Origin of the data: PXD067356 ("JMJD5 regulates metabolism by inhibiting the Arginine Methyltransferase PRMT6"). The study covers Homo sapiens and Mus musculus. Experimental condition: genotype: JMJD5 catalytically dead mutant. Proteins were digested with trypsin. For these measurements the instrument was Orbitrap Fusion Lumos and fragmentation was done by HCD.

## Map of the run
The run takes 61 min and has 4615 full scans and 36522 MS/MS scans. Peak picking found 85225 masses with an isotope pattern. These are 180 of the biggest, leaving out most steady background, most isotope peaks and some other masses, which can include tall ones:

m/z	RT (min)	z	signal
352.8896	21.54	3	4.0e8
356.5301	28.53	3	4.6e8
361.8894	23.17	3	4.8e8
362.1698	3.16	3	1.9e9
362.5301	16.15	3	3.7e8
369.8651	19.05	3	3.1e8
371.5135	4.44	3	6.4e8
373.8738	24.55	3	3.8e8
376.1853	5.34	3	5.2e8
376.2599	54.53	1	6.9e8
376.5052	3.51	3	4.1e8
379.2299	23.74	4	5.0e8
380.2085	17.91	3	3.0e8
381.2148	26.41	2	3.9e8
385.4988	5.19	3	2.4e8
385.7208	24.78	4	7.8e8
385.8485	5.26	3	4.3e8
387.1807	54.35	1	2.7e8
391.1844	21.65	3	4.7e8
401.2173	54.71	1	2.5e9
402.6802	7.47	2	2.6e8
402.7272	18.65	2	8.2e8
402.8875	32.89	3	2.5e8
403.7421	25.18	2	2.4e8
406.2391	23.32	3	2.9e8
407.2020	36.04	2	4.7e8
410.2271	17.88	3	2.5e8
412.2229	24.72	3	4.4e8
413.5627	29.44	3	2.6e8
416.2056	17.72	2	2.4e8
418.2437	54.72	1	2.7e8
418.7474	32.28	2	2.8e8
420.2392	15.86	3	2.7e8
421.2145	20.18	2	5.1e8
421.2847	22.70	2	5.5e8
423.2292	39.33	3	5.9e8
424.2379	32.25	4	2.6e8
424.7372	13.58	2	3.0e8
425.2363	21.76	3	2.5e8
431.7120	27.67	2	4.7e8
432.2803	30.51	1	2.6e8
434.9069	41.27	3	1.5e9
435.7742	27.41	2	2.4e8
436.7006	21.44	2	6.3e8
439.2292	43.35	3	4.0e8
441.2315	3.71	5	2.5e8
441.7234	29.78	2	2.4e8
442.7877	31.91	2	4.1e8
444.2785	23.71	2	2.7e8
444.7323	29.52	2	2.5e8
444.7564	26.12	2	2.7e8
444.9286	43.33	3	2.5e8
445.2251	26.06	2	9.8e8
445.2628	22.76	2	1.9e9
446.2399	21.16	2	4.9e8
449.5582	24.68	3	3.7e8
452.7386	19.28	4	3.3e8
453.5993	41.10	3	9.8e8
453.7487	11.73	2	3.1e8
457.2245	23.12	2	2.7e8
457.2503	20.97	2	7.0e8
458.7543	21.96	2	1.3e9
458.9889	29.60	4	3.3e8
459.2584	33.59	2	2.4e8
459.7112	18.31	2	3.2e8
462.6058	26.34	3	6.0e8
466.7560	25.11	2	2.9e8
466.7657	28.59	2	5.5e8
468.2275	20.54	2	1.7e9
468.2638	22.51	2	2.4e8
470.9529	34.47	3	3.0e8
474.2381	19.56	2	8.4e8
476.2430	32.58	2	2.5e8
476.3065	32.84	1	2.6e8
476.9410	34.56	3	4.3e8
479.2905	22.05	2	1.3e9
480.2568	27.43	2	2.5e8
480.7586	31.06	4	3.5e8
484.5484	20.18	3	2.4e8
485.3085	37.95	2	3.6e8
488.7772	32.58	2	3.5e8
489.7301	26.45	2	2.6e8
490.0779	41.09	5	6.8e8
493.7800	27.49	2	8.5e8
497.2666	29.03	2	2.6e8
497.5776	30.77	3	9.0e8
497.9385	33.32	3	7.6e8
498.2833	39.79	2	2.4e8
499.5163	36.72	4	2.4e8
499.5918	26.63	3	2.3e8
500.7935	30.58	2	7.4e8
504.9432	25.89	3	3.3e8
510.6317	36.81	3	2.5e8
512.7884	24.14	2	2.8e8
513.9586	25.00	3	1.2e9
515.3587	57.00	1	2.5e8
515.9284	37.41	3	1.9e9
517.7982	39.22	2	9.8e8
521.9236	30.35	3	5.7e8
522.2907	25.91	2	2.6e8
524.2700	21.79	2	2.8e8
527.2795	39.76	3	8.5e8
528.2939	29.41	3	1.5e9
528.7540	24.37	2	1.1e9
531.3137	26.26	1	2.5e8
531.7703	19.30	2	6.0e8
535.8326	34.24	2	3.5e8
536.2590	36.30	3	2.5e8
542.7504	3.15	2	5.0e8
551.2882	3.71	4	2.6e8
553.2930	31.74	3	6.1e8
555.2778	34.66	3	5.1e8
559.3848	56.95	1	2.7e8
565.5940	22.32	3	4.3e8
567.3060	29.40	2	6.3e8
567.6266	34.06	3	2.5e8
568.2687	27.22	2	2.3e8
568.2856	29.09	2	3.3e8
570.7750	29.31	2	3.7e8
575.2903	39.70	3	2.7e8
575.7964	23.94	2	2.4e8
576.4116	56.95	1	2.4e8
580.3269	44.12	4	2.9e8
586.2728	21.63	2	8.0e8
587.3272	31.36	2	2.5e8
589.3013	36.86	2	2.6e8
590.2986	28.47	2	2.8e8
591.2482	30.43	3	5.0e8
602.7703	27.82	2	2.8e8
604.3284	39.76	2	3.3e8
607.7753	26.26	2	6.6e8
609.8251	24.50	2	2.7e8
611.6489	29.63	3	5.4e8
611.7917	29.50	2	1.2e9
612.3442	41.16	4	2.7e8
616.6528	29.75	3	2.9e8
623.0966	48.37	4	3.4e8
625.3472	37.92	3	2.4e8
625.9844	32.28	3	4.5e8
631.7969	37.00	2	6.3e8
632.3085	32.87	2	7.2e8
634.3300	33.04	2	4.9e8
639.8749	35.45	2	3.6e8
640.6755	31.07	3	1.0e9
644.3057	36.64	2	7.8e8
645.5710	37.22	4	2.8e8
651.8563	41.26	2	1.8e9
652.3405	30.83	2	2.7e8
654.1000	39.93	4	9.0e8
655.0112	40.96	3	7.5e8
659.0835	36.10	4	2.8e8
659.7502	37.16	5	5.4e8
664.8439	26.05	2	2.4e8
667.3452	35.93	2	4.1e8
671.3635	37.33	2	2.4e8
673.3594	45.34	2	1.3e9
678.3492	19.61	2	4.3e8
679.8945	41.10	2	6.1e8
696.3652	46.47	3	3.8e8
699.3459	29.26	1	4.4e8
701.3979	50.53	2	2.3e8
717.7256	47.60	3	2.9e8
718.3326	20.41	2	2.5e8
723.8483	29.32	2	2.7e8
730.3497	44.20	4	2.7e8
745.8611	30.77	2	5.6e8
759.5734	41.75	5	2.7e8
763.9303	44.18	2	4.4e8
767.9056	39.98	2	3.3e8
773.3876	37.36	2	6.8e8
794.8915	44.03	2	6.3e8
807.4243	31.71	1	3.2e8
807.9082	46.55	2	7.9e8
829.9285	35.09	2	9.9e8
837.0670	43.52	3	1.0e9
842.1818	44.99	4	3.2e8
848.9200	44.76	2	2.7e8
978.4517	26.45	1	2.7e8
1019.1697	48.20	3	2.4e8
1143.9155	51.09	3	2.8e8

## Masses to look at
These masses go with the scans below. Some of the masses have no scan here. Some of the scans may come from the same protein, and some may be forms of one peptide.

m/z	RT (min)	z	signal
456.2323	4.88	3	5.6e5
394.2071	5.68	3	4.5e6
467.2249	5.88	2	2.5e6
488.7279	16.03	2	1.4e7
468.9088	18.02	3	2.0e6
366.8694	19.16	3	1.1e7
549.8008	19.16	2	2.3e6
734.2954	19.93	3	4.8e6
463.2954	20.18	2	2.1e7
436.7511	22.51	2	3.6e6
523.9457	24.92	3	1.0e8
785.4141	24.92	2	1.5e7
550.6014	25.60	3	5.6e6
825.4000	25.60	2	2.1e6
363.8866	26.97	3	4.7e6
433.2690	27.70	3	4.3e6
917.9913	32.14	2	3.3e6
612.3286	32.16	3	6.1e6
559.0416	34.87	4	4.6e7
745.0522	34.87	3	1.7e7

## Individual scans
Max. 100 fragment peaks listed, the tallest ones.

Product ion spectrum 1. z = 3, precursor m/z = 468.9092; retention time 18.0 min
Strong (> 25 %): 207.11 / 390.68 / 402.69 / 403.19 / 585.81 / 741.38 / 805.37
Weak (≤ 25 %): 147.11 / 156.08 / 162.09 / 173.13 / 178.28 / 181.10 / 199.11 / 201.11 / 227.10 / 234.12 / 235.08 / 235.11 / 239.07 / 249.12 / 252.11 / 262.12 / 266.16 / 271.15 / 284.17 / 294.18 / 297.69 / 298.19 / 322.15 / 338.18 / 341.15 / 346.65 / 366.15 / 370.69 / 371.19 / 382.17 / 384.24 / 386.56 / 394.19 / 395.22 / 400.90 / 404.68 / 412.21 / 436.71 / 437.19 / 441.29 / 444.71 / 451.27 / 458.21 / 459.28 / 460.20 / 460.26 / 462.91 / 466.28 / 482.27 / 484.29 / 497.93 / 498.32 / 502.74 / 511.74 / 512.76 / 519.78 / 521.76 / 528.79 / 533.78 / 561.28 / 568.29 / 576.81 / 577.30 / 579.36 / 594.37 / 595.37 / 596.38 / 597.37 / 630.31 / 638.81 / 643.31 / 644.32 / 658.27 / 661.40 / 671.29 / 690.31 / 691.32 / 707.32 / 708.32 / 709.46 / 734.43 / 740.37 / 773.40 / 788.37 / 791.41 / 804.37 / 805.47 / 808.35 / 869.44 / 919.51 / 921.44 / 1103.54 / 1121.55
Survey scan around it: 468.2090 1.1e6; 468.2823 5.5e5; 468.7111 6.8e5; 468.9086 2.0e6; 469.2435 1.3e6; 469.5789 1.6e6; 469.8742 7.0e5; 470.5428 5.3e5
Possible sequences:
1. SFNHNAHLTVHK: high
Source protein: Zinc finger protein 8 (ZNF8, P17098)
What each peak is:
* 147.11 = y1
* 284.17 = y2
* 484.29 = y4
* 597.37 = y5
* 734.43 = y6
* 805.47 = y7
* 919.51 = y8
* 460.26 = y8^2+
* 528.79 = y9^2+
* 585.81 = y10^2+
* 235.11 = b2
* 671.29 = b6
* 808.35 = b7
* 404.68 = b7^2+
* 921.44 = b8
* 511.74 = b9^2+
* 1121.55 = b10
* 561.28 = b10^2+
* 266.16 = y2-H2O
* 466.28 = y4-H2O
* 579.36 = y5-H2O
* 519.78 = y9-H2O^2+
* 576.81 = y10-H2O^2+
* 577.30 = y10-NH3^2+
* 502.74 = b9-H2O^2+
* 1103.54 = b10-H2O
* 207.11 = a2
* 462.91 = parent-H2O^3+
* 338.18 = TVH internal
* 366.15 = NHN internal
* 437.19 = NHNA internal
* 451.27 = HLTV internal
* 460.20 = HNAH internal

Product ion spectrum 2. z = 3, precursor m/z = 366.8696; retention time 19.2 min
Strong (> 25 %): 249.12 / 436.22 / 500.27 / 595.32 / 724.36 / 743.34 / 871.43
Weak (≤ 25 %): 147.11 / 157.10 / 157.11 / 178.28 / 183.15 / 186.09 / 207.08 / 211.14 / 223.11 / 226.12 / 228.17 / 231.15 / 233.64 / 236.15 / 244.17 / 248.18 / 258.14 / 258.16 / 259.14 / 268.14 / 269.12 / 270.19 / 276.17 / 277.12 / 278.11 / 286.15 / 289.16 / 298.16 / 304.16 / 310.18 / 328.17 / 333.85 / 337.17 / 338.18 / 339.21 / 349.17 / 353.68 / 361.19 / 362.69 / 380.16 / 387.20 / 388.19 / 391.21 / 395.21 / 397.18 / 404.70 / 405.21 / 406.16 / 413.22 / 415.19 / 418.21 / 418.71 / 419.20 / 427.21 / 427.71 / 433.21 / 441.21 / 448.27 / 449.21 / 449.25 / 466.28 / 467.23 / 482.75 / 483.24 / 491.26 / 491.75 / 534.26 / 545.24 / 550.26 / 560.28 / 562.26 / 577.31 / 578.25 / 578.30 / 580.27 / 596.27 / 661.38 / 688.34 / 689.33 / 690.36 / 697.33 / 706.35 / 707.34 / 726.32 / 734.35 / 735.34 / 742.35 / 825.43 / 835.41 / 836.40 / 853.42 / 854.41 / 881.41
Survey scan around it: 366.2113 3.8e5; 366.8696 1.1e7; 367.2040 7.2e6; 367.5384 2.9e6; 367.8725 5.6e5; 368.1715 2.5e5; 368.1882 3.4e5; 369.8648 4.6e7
Possible sequences:
1. VKFEERYK: high
Source protein: Large ribosomal subunit protein eL27 (RPL27, P61353)
What each peak is:
* 147.11 = y1
* 310.18 = y2
* 466.28 = y3
* 233.64 = y3^2+
* 595.32 = y4
* 298.16 = y4^2+
* 724.36 = y5
* 362.69 = y5^2+
* 871.43 = y6
* 436.22 = y6^2+
* 500.27 = y7^2+
* 333.85 = y7^3+
* 228.17 = b2
* 448.27 = y3-H2O
* 449.25 = y3-NH3
* 577.31 = y4-H2O
* 578.30 = y4-NH3
* 289.16 = y4-H2O^2+
* 706.35 = y5-H2O
* 707.34 = y5-NH3
* 353.68 = y5-H2O^2+
* 853.42 = y6-H2O
* 854.41 = y6-NH3
* 427.21 = y6-H2O^2+
* 427.71 = y6-NH3^2+
* 491.26 = y7-H2O^2+
* 491.75 = y7-NH3^2+
* 211.14 = b2-NH3
* 361.19 = parent-NH3^3+
* 248.18 = KF-CO internal
* 249.12 = FE-CO internal
* 268.14 = ER-H2O internal
* 276.17 = KF internal
* 277.12 = FE internal
* 286.15 = ER internal
* 387.20 = KFE-H2O internal
* 397.18 = EER-H2O internal
* 405.21 = KFE internal
* 406.16 = FEE internal
* 415.19 = EER internal
* 449.21 = ERY internal
* 562.26 = FEER internal
* 578.25 = EERY internal

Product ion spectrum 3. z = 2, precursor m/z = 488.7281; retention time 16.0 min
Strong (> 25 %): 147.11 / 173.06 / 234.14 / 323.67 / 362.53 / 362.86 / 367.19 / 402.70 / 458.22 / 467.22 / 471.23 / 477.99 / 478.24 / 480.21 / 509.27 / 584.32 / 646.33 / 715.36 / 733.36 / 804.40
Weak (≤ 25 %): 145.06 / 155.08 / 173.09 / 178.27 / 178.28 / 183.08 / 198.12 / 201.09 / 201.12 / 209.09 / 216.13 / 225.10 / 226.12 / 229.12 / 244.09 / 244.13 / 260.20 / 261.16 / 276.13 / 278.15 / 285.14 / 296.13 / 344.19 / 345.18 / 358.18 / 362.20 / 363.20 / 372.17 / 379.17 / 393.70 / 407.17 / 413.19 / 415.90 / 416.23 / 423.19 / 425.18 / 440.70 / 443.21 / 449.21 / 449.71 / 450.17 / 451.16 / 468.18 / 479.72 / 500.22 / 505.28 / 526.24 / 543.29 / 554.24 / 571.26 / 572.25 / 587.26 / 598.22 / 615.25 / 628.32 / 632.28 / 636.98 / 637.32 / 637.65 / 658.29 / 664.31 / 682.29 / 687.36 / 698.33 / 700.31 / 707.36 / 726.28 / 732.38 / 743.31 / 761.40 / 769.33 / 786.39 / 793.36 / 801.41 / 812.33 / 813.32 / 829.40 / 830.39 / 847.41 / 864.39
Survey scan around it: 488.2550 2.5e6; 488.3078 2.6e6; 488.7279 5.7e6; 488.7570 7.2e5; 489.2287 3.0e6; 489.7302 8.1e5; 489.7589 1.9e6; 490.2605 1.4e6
Possible sequences:
1. [Carbamyl]-EASHFQSK: fairly high
Source protein: Proline-rich protein 11 (PRR11, Q96HE9)
What each peak is:
* 147.11 = y1
* 234.14 = y2
* 362.20 = y3
* 509.27 = y4
* 646.33 = y5
* 323.67 = y5^2+
* 733.36 = y6
* 367.19 = y6^2+
* 804.40 = y7
* 402.70 = y7^2+
* 173.06 = b1
* 244.09 = b2
* 468.18 = b4
* 615.25 = b5
* 743.31 = b6
* 216.13 = y2-H2O
* 344.19 = y3-H2O
* 345.18 = y3-NH3
* 628.32 = y5-H2O
* 715.36 = y6-H2O
* 358.18 = y6-H2O^2+
* 786.39 = y7-H2O
* 393.70 = y7-H2O^2+
* 450.17 = b4-H2O
* 726.28 = b6-NH3
* 812.33 = b7-H2O
* 813.32 = b7-NH3
* 145.06 = a1
* 587.26 = a5
* 479.72 = parent-H2O^2+
* 480.21 = parent-NH3^2+
* 225.10 = SH internal
* 276.13 = FQ internal
* 285.14 = HF internal
* 296.13 = ASH internal
* 372.17 = SHF internal
* 413.19 = HFQ internal
* 443.21 = ASHF internal
* 500.22 = SHFQ internal

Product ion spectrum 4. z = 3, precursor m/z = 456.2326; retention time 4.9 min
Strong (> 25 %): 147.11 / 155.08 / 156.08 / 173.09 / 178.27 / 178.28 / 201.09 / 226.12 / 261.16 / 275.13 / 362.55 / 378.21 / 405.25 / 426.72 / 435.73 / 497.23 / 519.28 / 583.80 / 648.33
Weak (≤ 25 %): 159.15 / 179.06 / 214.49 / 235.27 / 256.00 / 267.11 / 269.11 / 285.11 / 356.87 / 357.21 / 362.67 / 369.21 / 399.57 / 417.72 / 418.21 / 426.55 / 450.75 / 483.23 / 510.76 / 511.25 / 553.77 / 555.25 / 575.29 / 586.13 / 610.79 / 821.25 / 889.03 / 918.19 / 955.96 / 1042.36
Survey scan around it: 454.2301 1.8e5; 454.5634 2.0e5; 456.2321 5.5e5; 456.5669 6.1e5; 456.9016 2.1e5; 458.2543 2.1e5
Possible sequences:
1. AEEHQRQNINK: high
Source protein: Protein Wiz (WIZ, O95785)
What each peak is:
* 147.11 = y1
* 261.16 = y2
* 450.75 = y7^2+
* 519.28 = y8^2+
* 583.80 = y9^2+
* 648.33 = y10^2+
* 201.09 = b2
* 497.23 = b8^2+
* 553.77 = b9^2+
* 610.79 = b10^2+
* 378.21 = y6-NH3^2+
* 575.29 = y9-NH3^2+
* 173.09 = a2
* 267.11 = EH internal

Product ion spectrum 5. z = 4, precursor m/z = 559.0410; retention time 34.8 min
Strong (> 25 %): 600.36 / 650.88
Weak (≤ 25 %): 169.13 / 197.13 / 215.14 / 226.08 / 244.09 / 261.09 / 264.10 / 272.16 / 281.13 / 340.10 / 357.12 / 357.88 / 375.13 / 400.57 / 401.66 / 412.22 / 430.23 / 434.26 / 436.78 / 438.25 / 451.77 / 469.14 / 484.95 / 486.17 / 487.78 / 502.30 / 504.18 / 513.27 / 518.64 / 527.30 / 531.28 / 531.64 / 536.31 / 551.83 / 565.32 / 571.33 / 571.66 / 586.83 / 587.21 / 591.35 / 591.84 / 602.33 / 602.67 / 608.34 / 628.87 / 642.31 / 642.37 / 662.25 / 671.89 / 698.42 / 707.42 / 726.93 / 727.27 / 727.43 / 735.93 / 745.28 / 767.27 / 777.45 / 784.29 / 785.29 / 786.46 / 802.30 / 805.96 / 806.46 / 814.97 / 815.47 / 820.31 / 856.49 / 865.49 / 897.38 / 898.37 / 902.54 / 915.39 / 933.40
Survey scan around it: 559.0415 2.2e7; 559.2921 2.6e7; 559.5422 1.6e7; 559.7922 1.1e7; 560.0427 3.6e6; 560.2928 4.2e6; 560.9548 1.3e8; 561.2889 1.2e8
Possible sequences:
1. ENMETGTGLTPVMTQALRRK: high
Source protein: Proline-rich protein 11 (PRR11, Q96HE9)
What each peak is:
* 436.78 = y7^2+
* 502.30 = y8^2+
* 551.83 = y9^2+
* 600.36 = y10^2+
* 400.57 = y10^3+
* 650.88 = y11^2+
* 434.26 = y11^3+
* 707.42 = y12^2+
* 735.93 = y13^2+
* 786.46 = y14^2+
* 814.97 = y15^2+
* 865.49 = y16^2+
* 244.09 = b2
* 375.13 = b3
* 504.18 = b4
* 662.25 = b6
* 820.31 = b8
* 933.40 = b9
* 591.35 = y10-H2O^2+
* 591.84 = y10-NH3^2+
* 642.37 = y11-NH3^2+
* 698.42 = y12-H2O^2+
* 726.93 = y13-H2O^2+
* 777.45 = y14-H2O^2+
* 805.96 = y15-H2O^2+
* 856.49 = y16-H2O^2+
* 226.08 = b2-H2O
* 357.12 = b3-H2O
* 486.17 = b4-H2O
* 587.21 = b5-H2O
* 745.28 = b7-H2O
* 802.30 = b8-H2O
* 915.39 = b9-H2O
* 169.13 = PV-CO internal
* 197.13 = PV internal
* 215.14 = LT internal
* 261.09 = ME internal
* 272.16 = TGL internal
* 727.43 = y13-H2O^2+ isotope
* 806.46 = y15-H2O^2+ isotope
* 815.47 = y15^2+ isotope

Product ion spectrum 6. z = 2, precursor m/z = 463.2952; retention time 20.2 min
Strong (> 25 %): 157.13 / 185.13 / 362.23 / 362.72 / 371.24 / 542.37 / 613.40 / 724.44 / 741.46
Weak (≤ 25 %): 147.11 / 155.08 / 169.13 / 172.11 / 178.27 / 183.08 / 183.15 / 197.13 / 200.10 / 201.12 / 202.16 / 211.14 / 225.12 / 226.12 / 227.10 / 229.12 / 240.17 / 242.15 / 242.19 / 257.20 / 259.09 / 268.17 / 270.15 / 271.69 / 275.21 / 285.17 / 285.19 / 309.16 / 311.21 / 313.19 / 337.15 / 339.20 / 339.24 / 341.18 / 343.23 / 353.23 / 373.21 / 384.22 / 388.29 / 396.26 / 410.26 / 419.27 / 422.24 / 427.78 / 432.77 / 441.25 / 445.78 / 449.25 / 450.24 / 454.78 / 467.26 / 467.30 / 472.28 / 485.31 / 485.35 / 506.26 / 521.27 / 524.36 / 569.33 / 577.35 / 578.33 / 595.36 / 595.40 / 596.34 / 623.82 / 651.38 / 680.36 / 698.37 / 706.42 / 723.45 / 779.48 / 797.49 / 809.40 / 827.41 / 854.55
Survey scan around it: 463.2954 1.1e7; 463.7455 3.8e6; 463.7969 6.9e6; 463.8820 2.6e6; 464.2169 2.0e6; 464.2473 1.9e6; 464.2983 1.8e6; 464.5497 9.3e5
Possible sequences:
1. ALQAGPLKK: high
Source protein: Proline-rich protein 11 (PRR11, Q96HE9)
What each peak is:
* 147.11 = y1
* 275.21 = y2
* 388.29 = y3
* 485.35 = y4
* 542.37 = y5
* 271.69 = y5^2+
* 613.40 = y6
* 741.46 = y7
* 371.24 = y7^2+
* 854.55 = y8
* 427.78 = y8^2+
* 185.13 = b2
* 313.19 = b3
* 384.22 = b4
* 441.25 = b5
* 651.38 = b7
* 779.48 = b8
* 257.20 = y2-H2O
* 724.44 = y7-NH3
* 362.72 = y7-NH3^2+
* 419.27 = y8-NH3^2+
* 521.27 = b6-NH3
* 157.13 = a2
* 285.19 = a3
* 454.78 = parent-NH3^2+
* 155.08 = GP internal
* 172.11 = QA-CO internal
* 183.15 = PL-CO internal
* 200.10 = QA internal
* 211.14 = PL internal
* 226.12 = AGP internal
* 242.15 = LQ internal
* 242.19 = LK internal
* 268.17 = GPL internal
* 339.20 = AGPL internal
* 339.24 = PLK internal
* 396.26 = GPLK internal
Further peaks fit a co-eluting peptide: VEEPEPVK, 2+, precursor 463.75. Ions: b2 229.12, y3 343.23, y4 472.28, y5 569.33, y6 698.37, y7 827.41

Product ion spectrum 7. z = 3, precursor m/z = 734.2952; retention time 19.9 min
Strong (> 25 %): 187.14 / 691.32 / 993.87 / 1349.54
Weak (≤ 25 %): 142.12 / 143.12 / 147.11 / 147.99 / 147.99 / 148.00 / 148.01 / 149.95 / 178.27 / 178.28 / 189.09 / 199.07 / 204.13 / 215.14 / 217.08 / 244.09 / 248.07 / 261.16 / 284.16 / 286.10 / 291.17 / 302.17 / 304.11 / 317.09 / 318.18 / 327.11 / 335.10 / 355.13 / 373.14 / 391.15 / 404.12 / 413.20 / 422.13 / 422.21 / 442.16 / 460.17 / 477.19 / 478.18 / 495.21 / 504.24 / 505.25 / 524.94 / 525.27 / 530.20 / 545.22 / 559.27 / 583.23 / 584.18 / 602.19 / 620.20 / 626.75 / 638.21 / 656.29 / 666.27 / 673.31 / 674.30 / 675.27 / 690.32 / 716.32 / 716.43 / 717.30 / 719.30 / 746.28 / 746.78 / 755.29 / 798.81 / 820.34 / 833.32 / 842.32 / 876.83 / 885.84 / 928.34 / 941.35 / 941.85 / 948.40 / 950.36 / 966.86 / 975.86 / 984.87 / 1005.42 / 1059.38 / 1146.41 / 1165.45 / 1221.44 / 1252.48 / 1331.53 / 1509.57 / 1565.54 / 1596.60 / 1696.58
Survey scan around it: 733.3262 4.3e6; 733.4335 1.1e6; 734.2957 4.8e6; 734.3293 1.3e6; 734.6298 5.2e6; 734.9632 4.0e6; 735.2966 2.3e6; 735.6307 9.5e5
Possible sequences:
1. TISESSSC[Carbamidomethyl]PSC[Carbamidomethyl]GQTC[Carbamidomethyl]HMSGK: high
Source protein: Proline-rich protein 11 (PRR11, Q96HE9)
What each peak is:
* 147.11 = y1
* 204.13 = y2
* 291.17 = y3
* 422.21 = y4
* 559.27 = y5
* 719.30 = y6
* 820.34 = y7
* 948.40 = y8
* 1005.42 = y9
* 1165.45 = y10
* 583.23 = y10^2+
* 1252.48 = y11
* 626.75 = y11^2+
* 1349.54 = y12
* 675.27 = y12^2+
* 1509.57 = y13
* 755.29 = y13^2+
* 1596.60 = y14
* 798.81 = y14^2+
* 842.32 = y15^2+
* 885.84 = y16^2+
* 950.36 = y17^2+
* 993.87 = y18^2+
* 215.14 = b2
* 302.17 = b3
* 1331.53 = y12-H2O
* 666.27 = y12-H2O^2+
* 746.28 = y13-H2O^2+
* 746.78 = y13-NH3^2+
* 833.32 = y15-H2O^2+
* 876.83 = y16-H2O^2+
* 941.35 = y17-H2O^2+
* 941.85 = y17-NH3^2+
* 984.87 = y18-H2O^2+
* 284.16 = b3-H2O
* 413.20 = b4-H2O
* 674.30 = b7-H2O
* 187.14 = a2
* 189.09 = SE-CO internal
* 199.07 = SE-H2O internal
* 217.08 = SE internal
* 248.07 = SC[Carbamidomethyl] internal
* 286.10 = SES-H2O internal
* 304.11 = SES internal
* 317.09 = SSC[Carbamidomethyl]-H2O internal
* 335.10 = SSC[Carbamidomethyl] internal
* 391.15 = SESS internal
* 422.13 = SSSC[Carbamidomethyl] internal
* 530.20 = PSC[Carbamidomethyl]GQ internal

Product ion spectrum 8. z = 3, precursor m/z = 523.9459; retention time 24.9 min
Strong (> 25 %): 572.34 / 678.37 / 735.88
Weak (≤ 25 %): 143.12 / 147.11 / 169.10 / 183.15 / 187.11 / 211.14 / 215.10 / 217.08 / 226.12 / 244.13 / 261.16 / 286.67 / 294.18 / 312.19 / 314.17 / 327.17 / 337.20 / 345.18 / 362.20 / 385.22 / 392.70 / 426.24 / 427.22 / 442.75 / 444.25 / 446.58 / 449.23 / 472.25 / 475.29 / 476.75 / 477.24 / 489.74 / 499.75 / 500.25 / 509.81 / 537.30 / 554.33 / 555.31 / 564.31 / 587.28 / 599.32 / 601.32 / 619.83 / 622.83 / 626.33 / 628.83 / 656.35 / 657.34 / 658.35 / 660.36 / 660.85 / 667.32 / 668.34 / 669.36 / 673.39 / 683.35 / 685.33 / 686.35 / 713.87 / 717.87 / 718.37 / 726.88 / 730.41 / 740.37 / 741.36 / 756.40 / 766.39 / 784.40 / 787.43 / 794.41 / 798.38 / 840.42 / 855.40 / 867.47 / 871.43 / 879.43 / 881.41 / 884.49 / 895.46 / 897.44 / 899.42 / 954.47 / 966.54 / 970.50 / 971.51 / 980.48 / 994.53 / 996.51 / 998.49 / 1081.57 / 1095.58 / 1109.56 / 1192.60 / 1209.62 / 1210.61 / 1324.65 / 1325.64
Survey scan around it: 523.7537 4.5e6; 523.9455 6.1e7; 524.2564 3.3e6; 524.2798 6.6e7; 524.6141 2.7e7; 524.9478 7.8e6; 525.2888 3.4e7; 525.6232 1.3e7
Possible sequences:
1. VDVERSPGGTPLTNK: high
Source protein: Proline-rich protein 11 (PRR11, Q96HE9)
What each peak is:
* 147.11 = y1
* 261.16 = y2
* 362.20 = y3
* 475.29 = y4
* 572.34 = y5
* 286.67 = y5^2+
* 673.39 = y6
* 337.20 = y6^2+
* 730.41 = y7
* 787.43 = y8
* 884.49 = y9
* 442.75 = y9^2+
* 971.51 = y10
* 564.31 = y11^2+
* 628.83 = y12^2+
* 678.37 = y13^2+
* 735.88 = y14^2+
* 215.10 = b2
* 314.17 = b3
* 599.32 = b5
* 686.35 = b6
* 840.42 = b8
* 897.44 = b9
* 449.23 = b9^2+
* 998.49 = b10
* 499.75 = b10^2+
* 244.13 = y2-NH3
* 345.18 = y3-NH3
* 554.33 = y5-H2O
* 555.31 = y5-NH3
* 619.83 = y12-H2O^2+
* 669.36 = y13-H2O^2+
* 726.88 = y14-H2O^2+
* 668.34 = b6-H2O
* 879.43 = b9-H2O
* 980.48 = b10-H2O
* 187.11 = a2
* 658.35 = a6
* 970.50 = a10
* 183.15 = PL-CO internal
* 211.14 = PL internal
* 294.18 = TPL-H2O internal
* 312.19 = TPL internal
* 385.22 = VER internal
* 426.24 = PLTN internal
* 472.25 = VERS internal
* 500.25 = DVER internal

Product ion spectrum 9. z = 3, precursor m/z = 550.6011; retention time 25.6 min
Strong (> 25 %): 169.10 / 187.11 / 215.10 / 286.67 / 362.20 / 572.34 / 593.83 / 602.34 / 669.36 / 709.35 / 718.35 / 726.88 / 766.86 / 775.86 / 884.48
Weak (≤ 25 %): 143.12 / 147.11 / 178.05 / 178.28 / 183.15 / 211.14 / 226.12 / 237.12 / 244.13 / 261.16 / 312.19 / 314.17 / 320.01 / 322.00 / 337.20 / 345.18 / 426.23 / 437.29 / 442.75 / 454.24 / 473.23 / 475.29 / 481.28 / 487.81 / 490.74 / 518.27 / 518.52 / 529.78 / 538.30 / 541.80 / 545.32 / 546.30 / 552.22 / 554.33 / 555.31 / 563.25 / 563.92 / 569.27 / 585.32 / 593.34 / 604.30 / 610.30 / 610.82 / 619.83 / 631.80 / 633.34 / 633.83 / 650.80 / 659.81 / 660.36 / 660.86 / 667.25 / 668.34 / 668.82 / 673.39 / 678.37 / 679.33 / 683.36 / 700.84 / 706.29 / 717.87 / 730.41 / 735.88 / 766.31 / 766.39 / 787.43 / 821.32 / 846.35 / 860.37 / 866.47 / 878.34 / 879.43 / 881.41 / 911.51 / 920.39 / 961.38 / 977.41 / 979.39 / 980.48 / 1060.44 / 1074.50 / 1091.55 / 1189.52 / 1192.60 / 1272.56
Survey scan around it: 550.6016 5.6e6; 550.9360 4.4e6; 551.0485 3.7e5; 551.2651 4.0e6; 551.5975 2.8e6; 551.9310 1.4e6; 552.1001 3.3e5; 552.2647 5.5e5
Compared with scan 8, this peptide measures about 79.97 Da heavier. Shared peaks include that scan's y5, y5^2+, y6, y6^2+, y7, y8, y9 and y9^2+. Moved by the same mass, divided by the ion's charge: scan 8's b6 to 766.31, b8 to 920.39, b9 to 977.41, y11^2+ to 604.30, y12^2+ to 668.82.
Possible sequences:
1. VDVERS[Phospho]PGGTPLTNK: high
Source protein: Proline-rich protein 11 (PRR11, Q96HE9)
What each peak is:
* 147.11 = y1
* 261.16 = y2
* 362.20 = y3
* 475.29 = y4
* 572.34 = y5
* 286.67 = y5^2+
* 673.39 = y6
* 337.20 = y6^2+
* 730.41 = y7
* 787.43 = y8
* 884.48 = y9
* 442.75 = y9^2+
* 604.30 = y11^2+
* 668.82 = y12^2+
* 718.35 = y13^2+
* 775.86 = y14^2+
* 215.10 = b2
* 314.17 = b3
* 766.31 = b6
* 920.39 = b8
* 977.41 = b9
* 244.13 = y2-NH3
* 345.18 = y3-NH3
* 554.33 = y5-H2O
* 555.31 = y5-NH3
* 866.47 = y9-H2O
* 619.83 = y12-H3PO4^2+
* 659.81 = y12-H2O^2+
* 669.36 = y13-H3PO4^2+
* 709.35 = y13-H2O^2+
* 726.88 = y14-H3PO4^2+
* 766.86 = y14-H2O^2+
* 668.34 = b6-H3PO4
* 879.43 = b9-H3PO4
* 980.48 = b10-H3PO4
* 1060.44 = b10-H2O
* 490.74 = b10-H3PO4^2+
* 187.11 = a2
* 183.15 = PL-CO internal
* 211.14 = PL internal
* 312.19 = TPL internal
* 426.23 = PLTN internal
* 552.22 = VERS[Phospho] internal

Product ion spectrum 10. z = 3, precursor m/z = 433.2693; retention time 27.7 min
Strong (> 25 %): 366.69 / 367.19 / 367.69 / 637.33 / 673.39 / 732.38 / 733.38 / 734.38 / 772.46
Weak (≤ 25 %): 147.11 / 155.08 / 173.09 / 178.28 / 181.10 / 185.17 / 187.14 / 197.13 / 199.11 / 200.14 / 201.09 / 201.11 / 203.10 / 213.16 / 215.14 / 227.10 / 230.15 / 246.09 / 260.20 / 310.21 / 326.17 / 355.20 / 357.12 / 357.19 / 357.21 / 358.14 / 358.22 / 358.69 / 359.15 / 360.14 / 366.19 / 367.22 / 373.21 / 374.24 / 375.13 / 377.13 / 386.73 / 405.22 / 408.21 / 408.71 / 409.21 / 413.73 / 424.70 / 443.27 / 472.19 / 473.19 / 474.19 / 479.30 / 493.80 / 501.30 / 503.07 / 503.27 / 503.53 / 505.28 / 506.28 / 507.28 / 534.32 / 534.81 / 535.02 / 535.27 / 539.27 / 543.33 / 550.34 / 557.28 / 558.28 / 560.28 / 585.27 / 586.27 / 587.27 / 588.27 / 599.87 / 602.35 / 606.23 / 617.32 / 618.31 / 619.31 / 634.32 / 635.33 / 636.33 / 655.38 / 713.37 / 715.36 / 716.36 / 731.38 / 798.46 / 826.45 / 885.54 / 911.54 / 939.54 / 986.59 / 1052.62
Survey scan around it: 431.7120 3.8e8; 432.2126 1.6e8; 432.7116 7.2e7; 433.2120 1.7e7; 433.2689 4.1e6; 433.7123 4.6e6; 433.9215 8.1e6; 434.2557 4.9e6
Possible sequences:
1. VLQTRNVNLIK: medium
2. VLQTRNNVLIK: very low
The order of two neighbouring residues is in doubt.
Source protein: WD repeat-containing protein 43 (WDR43, Q15061), if the peptide is right
What each peak is under the best match:
* 147.11 = y1
* 260.20 = y2
* 187.14 = y3^2+
* 479.30 = y8^2+
* 543.33 = y9^2+
* 599.87 = y10^2+
* 213.16 = b2
* 534.32 = y9-H2O^2+
* 534.81 = y9-NH3^2+
* 185.17 = a2
Further peaks fit a co-eluting peptide: MPEMNIK, 2+, precursor 431.71. Ions: b3 358.14, y3 374.24, y4 505.28, y5 634.32, y6 731.38

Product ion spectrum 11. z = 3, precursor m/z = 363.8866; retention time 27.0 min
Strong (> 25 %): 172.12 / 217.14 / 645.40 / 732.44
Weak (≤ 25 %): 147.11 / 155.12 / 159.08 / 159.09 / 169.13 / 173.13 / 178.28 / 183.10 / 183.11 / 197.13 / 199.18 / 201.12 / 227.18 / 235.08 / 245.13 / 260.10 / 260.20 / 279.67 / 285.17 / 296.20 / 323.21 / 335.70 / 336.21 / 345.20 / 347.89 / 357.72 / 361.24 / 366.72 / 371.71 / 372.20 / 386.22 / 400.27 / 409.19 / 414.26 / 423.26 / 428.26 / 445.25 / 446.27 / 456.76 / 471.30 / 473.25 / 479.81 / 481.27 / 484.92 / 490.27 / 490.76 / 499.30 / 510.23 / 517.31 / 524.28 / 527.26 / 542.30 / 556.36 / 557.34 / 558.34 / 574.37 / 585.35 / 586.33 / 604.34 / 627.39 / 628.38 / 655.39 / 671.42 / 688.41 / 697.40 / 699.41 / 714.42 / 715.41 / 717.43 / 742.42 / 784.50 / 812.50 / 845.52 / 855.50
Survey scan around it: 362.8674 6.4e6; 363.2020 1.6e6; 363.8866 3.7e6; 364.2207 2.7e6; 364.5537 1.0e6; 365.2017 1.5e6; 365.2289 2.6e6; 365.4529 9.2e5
Possible sequences:
1. MLLSAGRTIK: high
Source protein: WD repeat-containing protein 43 (WDR43, Q15061)
What each peak is:
* 147.11 = y1
* 260.20 = y2
* 361.24 = y3
* 574.37 = y5
* 645.40 = y6
* 323.21 = y6^2+
* 732.44 = y7
* 366.72 = y7^2+
* 845.52 = y8
* 423.26 = y8^2+
* 479.81 = y9^2+
* 245.13 = b2
* 445.25 = b4
* 556.36 = y5-H2O
* 557.34 = y5-NH3
* 627.39 = y6-H2O
* 628.38 = y6-NH3
* 714.42 = y7-H2O
* 715.41 = y7-NH3
* 357.72 = y7-H2O^2+
* 414.26 = y8-H2O^2+
* 217.14 = a2
* 159.08 = SA internal
* 173.13 = LS-CO internal
* 183.11 = LS-H2O internal
* 199.18 = LL-CO internal
* 201.12 = LS internal
* 227.18 = LL internal
* 285.17 = AGR internal
* 372.20 = SAGR internal
* 386.22 = AGRT internal

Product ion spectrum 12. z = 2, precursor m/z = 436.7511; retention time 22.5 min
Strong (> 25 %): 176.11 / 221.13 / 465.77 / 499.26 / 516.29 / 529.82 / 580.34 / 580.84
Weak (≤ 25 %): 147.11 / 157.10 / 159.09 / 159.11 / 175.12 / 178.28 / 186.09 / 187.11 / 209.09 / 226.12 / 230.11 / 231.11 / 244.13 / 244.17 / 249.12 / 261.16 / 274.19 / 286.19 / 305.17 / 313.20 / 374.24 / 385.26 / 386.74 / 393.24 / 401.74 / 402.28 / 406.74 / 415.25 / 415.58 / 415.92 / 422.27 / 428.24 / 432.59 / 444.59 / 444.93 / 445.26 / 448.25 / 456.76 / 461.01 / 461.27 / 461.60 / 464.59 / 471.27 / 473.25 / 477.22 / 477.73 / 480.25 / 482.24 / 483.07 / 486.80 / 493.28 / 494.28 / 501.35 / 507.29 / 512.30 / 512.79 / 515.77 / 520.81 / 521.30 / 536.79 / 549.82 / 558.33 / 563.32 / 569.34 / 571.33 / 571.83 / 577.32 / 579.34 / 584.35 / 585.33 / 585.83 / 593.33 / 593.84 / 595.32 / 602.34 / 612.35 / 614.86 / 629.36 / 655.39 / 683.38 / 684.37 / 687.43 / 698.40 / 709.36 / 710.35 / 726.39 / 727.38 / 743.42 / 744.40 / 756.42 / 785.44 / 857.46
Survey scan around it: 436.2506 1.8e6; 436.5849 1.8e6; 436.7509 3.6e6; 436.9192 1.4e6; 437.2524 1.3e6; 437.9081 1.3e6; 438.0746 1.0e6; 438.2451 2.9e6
Possible sequences:
1. [Carbamyl]-LRGEINK: very low
Source protein: RuvB-like 1 (RUVBL1, Q9Y265), if the peptide is right
What each peak is:
* 147.11 = y1
* 261.16 = y2
* 374.24 = y3
* 157.10 = b1
* 313.20 = b2
* 499.26 = b4
* 612.35 = b5
* 726.39 = b6
* 244.13 = y2-NH3
* 698.40 = y6-H2O
* 482.24 = b4-NH3
* 595.32 = b5-NH3
* 709.36 = b6-NH3
* 471.27 = a4
* 584.35 = a5
* 428.24 = parent-NH3^2+

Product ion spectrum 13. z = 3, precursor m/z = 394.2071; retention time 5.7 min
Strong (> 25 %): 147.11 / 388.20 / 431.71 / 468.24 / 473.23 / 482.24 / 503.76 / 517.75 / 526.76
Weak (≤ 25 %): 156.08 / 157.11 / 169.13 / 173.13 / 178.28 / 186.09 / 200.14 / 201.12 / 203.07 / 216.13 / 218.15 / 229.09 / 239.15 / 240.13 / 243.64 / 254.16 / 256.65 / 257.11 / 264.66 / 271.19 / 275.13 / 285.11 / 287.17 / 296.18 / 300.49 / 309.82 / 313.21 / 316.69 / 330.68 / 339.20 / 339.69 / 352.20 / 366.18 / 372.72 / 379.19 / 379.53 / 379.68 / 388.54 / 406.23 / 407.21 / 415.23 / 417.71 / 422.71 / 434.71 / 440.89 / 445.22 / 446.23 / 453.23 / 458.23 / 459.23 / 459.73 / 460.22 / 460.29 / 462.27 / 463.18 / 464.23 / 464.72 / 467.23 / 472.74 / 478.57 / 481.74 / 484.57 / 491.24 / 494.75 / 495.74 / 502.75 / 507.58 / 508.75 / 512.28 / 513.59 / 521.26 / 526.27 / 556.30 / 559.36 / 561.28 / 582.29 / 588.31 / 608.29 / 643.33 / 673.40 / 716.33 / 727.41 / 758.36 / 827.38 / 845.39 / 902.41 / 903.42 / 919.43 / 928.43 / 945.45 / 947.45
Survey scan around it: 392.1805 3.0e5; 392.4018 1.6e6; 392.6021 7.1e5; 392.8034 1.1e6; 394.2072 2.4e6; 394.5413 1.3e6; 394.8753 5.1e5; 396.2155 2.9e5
Possible sequences:
1. RRPYSDSTAK: high
Source protein: Prostate tumor-overexpressed gene 1 protein (PTOV1, Q86YD1)
What each peak is:
* 147.11 = y1
* 218.15 = y2
* 406.23 = y4
* 521.26 = y5
* 608.29 = y6
* 434.71 = y8^2+
* 313.21 = b2
* 157.11 = b2^2+
* 287.17 = b4^2+
* 330.68 = b5^2+
* 388.20 = b6^2+
* 431.71 = b7^2+
* 482.24 = b8^2+
* 517.75 = b9^2+
* 200.14 = y2-H2O
* 201.12 = y2-NH3
* 503.76 = y9-H2O^2+
* 296.18 = b2-NH3
* 556.30 = b4-NH3
* 643.33 = b5-NH3
* 758.36 = b6-NH3
* 379.19 = b6-H2O^2+
* 379.68 = b6-NH3^2+
* 845.39 = b7-NH3
* 422.71 = b7-H2O^2+
* 945.45 = b8-H2O
* 473.23 = b8-H2O^2+
* 508.75 = b9-H2O^2+
* 388.54 = parent-NH3^3+
* 203.07 = SD internal
* 254.16 = RP internal
* 463.18 = PYSD internal

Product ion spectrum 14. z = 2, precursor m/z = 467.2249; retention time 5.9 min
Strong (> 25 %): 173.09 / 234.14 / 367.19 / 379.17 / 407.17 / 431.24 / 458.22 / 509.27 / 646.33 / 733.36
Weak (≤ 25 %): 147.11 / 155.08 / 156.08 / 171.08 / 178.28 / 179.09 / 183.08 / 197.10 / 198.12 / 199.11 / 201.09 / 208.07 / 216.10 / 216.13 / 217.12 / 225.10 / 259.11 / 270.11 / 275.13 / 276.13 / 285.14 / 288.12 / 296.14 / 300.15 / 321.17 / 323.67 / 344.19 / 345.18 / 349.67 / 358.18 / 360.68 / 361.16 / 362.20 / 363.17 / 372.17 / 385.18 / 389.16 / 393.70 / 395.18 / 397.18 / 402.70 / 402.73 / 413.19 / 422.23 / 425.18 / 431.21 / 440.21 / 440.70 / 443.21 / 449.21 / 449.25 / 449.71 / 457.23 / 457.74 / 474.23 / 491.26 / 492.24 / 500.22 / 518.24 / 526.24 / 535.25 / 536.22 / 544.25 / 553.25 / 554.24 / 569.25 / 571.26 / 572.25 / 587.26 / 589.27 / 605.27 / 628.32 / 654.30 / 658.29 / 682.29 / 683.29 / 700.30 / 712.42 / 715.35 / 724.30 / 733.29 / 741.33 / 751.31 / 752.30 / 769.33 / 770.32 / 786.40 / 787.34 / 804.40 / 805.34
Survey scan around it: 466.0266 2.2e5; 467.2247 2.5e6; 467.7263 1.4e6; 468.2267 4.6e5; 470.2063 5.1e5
Compared with scan 3, this peptide measures about 43.01 Da lighter. The peaks in common include scan 3's y3, y4, y5, y5^2+, y6, y6^2+, y7 and y7^2+. Moved by the same mass: scan 3's b2 to 201.09, b4 to 425.18, b5 to 572.25, b6 to 700.30.
Possible sequences:
1. EASHFQSK: high
Source protein: Proline-rich protein 11 (PRR11, Q96HE9)
What each peak is:
* 147.11 = y1
* 234.14 = y2
* 362.20 = y3
* 509.27 = y4
* 646.33 = y5
* 323.67 = y5^2+
* 733.36 = y6
* 367.19 = y6^2+
* 804.40 = y7
* 402.70 = y7^2+
* 201.09 = b2
* 288.12 = b3
* 425.18 = b4
* 572.25 = b5
* 700.30 = b6
* 787.34 = b7
* 216.13 = y2-H2O
* 217.12 = y2-NH3
* 344.19 = y3-H2O
* 345.18 = y3-NH3
* 491.26 = y4-H2O
* 492.24 = y4-NH3
* 628.32 = y5-H2O
* 715.35 = y6-H2O
* 358.18 = y6-H2O^2+
* 393.70 = y7-H2O^2+
* 183.08 = b2-H2O
* 270.11 = b3-H2O
* 407.17 = b4-H2O
* 554.24 = b5-H2O
* 682.29 = b6-H2O
* 769.33 = b7-H2O
* 770.32 = b7-NH3
* 173.09 = a2
* 397.18 = a4
* 544.25 = a5
* 458.22 = parent-H2O^2+
* 197.10 = SH-CO internal
* 216.10 = QS internal
* 225.10 = SH internal
* 276.13 = FQ internal
* 285.14 = HF internal
* 296.14 = ASH internal
* 363.17 = FQS internal
* 372.17 = SHF internal
* 413.19 = HFQ internal
* 500.22 = SHFQ internal

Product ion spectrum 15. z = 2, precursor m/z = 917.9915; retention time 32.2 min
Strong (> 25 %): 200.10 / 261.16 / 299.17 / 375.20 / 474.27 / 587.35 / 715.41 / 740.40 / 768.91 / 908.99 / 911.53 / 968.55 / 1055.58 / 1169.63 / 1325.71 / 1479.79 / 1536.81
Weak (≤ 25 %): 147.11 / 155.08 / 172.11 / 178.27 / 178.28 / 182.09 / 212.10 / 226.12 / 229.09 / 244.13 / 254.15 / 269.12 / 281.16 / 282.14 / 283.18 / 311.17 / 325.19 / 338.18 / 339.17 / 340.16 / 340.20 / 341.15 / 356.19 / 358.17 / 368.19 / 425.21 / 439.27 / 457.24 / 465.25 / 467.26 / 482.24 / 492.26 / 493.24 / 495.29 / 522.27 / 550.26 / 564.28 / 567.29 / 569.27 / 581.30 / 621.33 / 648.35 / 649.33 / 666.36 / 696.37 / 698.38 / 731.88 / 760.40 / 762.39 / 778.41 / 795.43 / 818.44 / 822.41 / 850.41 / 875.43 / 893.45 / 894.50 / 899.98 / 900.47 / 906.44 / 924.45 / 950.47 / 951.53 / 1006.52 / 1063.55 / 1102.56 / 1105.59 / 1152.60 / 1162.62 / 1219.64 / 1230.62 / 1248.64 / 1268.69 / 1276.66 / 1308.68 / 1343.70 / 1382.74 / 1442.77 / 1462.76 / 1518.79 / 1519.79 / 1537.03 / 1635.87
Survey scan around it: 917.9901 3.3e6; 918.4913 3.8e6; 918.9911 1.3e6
Possible sequences:
1. QAVGPGGVNSGPVQIVNNK: high
Source protein: Prostate tumor-overexpressed gene 1 protein (PTOV1, Q86YD1)
What each peak is:
* 147.11 = y1
* 261.16 = y2
* 375.20 = y3
* 474.27 = y4
* 587.35 = y5
* 715.41 = y6
* 911.53 = y8
* 968.55 = y9
* 1055.58 = y10
* 1169.63 = y11
* 1268.69 = y12
* 1325.71 = y13
* 1382.74 = y14
* 1479.79 = y15
* 740.40 = y15^2+
* 1536.81 = y16
* 768.91 = y16^2+
* 1635.87 = y17
* 818.44 = y17^2+
* 200.10 = b2
* 299.17 = b3
* 356.19 = b4
* 567.29 = b7
* 666.36 = b8
* 924.45 = b11
* 1248.64 = b14
* 244.13 = y2-NH3
* 358.17 = y3-NH3
* 457.24 = y4-NH3
* 698.38 = y6-NH3
* 894.50 = y8-NH3
* 951.53 = y9-NH3
* 1152.60 = y11-NH3
* 1308.68 = y13-NH3
* 1462.76 = y15-NH3
* 731.88 = y15-NH3^2+
* 1518.79 = y16-H2O
* 1519.79 = y16-NH3
* 760.40 = y16-NH3^2+
* 182.09 = b2-H2O
* 281.16 = b3-H2O
* 282.14 = b3-NH3
* 338.18 = b4-H2O
* 339.17 = b4-NH3
* 492.26 = b6-H2O
* 493.24 = b6-NH3
* 550.26 = b7-NH3
* 648.35 = b8-H2O
* 649.33 = b8-NH3
* 762.39 = b9-H2O
* 850.41 = b10-NH3
* 906.44 = b11-H2O
* 1102.56 = b13-H2O
* 1230.62 = b14-H2O
* 1343.70 = b15-H2O
* 1442.77 = b16-H2O
* 172.11 = a2
* 908.99 = parent-H2O^2+
* 155.08 = GP internal
* 212.10 = GPG internal
* 229.09 = NN internal
* 254.15 = VGP internal
* 269.12 = GPGG internal
* 311.17 = VGPG internal
* 325.19 = PVQ internal
* 425.21 = PGGVN internal

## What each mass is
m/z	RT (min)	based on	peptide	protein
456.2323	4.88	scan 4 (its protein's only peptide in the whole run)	AEEHQRQNINK	WIZ (rests on one peptide)
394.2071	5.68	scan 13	RRPYSDSTAK	PTOV1
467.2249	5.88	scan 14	EASHFQSK	PRR11
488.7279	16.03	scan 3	[Carbamyl]-EASHFQSK	PRR11
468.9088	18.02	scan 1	SFNHNAHLTVHK	ZNF8
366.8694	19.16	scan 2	VKFEERYK	RPL27
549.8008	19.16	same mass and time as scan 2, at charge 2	VKFEERYK	RPL27
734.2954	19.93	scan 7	TISESSSC[Carbamidomethyl]PSC[Carbamidomethyl]GQTC[Carbamidomethyl]HMSGK	PRR11
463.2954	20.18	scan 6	ALQAGPLKK	PRR11
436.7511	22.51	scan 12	[Carbamyl]-LRGEINK (only a guess)	RUVBL1, if the peptide is right
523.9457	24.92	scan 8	VDVERSPGGTPLTNK	PRR11
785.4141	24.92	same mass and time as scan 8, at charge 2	VDVERSPGGTPLTNK	PRR11
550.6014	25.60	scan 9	VDVERS[Phospho]PGGTPLTNK	PRR11
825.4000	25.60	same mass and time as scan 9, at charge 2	VDVERS[Phospho]PGGTPLTNK	PRR11
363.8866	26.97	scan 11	MLLSAGRTIK	WDR43
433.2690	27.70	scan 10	VLQTRNVNLIK (uncertain)	WDR43, if the peptide is right
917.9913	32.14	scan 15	QAVGPGGVNSGPVQIVNNK	PTOV1
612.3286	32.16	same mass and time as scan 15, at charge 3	QAVGPGGVNSGPVQIVNNK	PTOV1
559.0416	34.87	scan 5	ENMETGTGLTPVMTQALRRK	PRR11
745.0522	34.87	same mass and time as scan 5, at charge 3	ENMETGTGLTPVMTQALRRK	PRR11

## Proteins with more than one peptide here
- Scans 3, 5, 6, 7, 8, 9 and 14: 5 peptides of Proline-rich protein 11 (PRR11, Q96HE9). These scans cover residues 23-30, 135-154, 213-221 and 302-336 of its 360 residues.
- Scans 13 and 15: 2 peptides of Prostate tumor-overexpressed gene 1 protein (PTOV1, Q86YD1). These scans cover residues 105-114 and 238-256 of its 416 residues.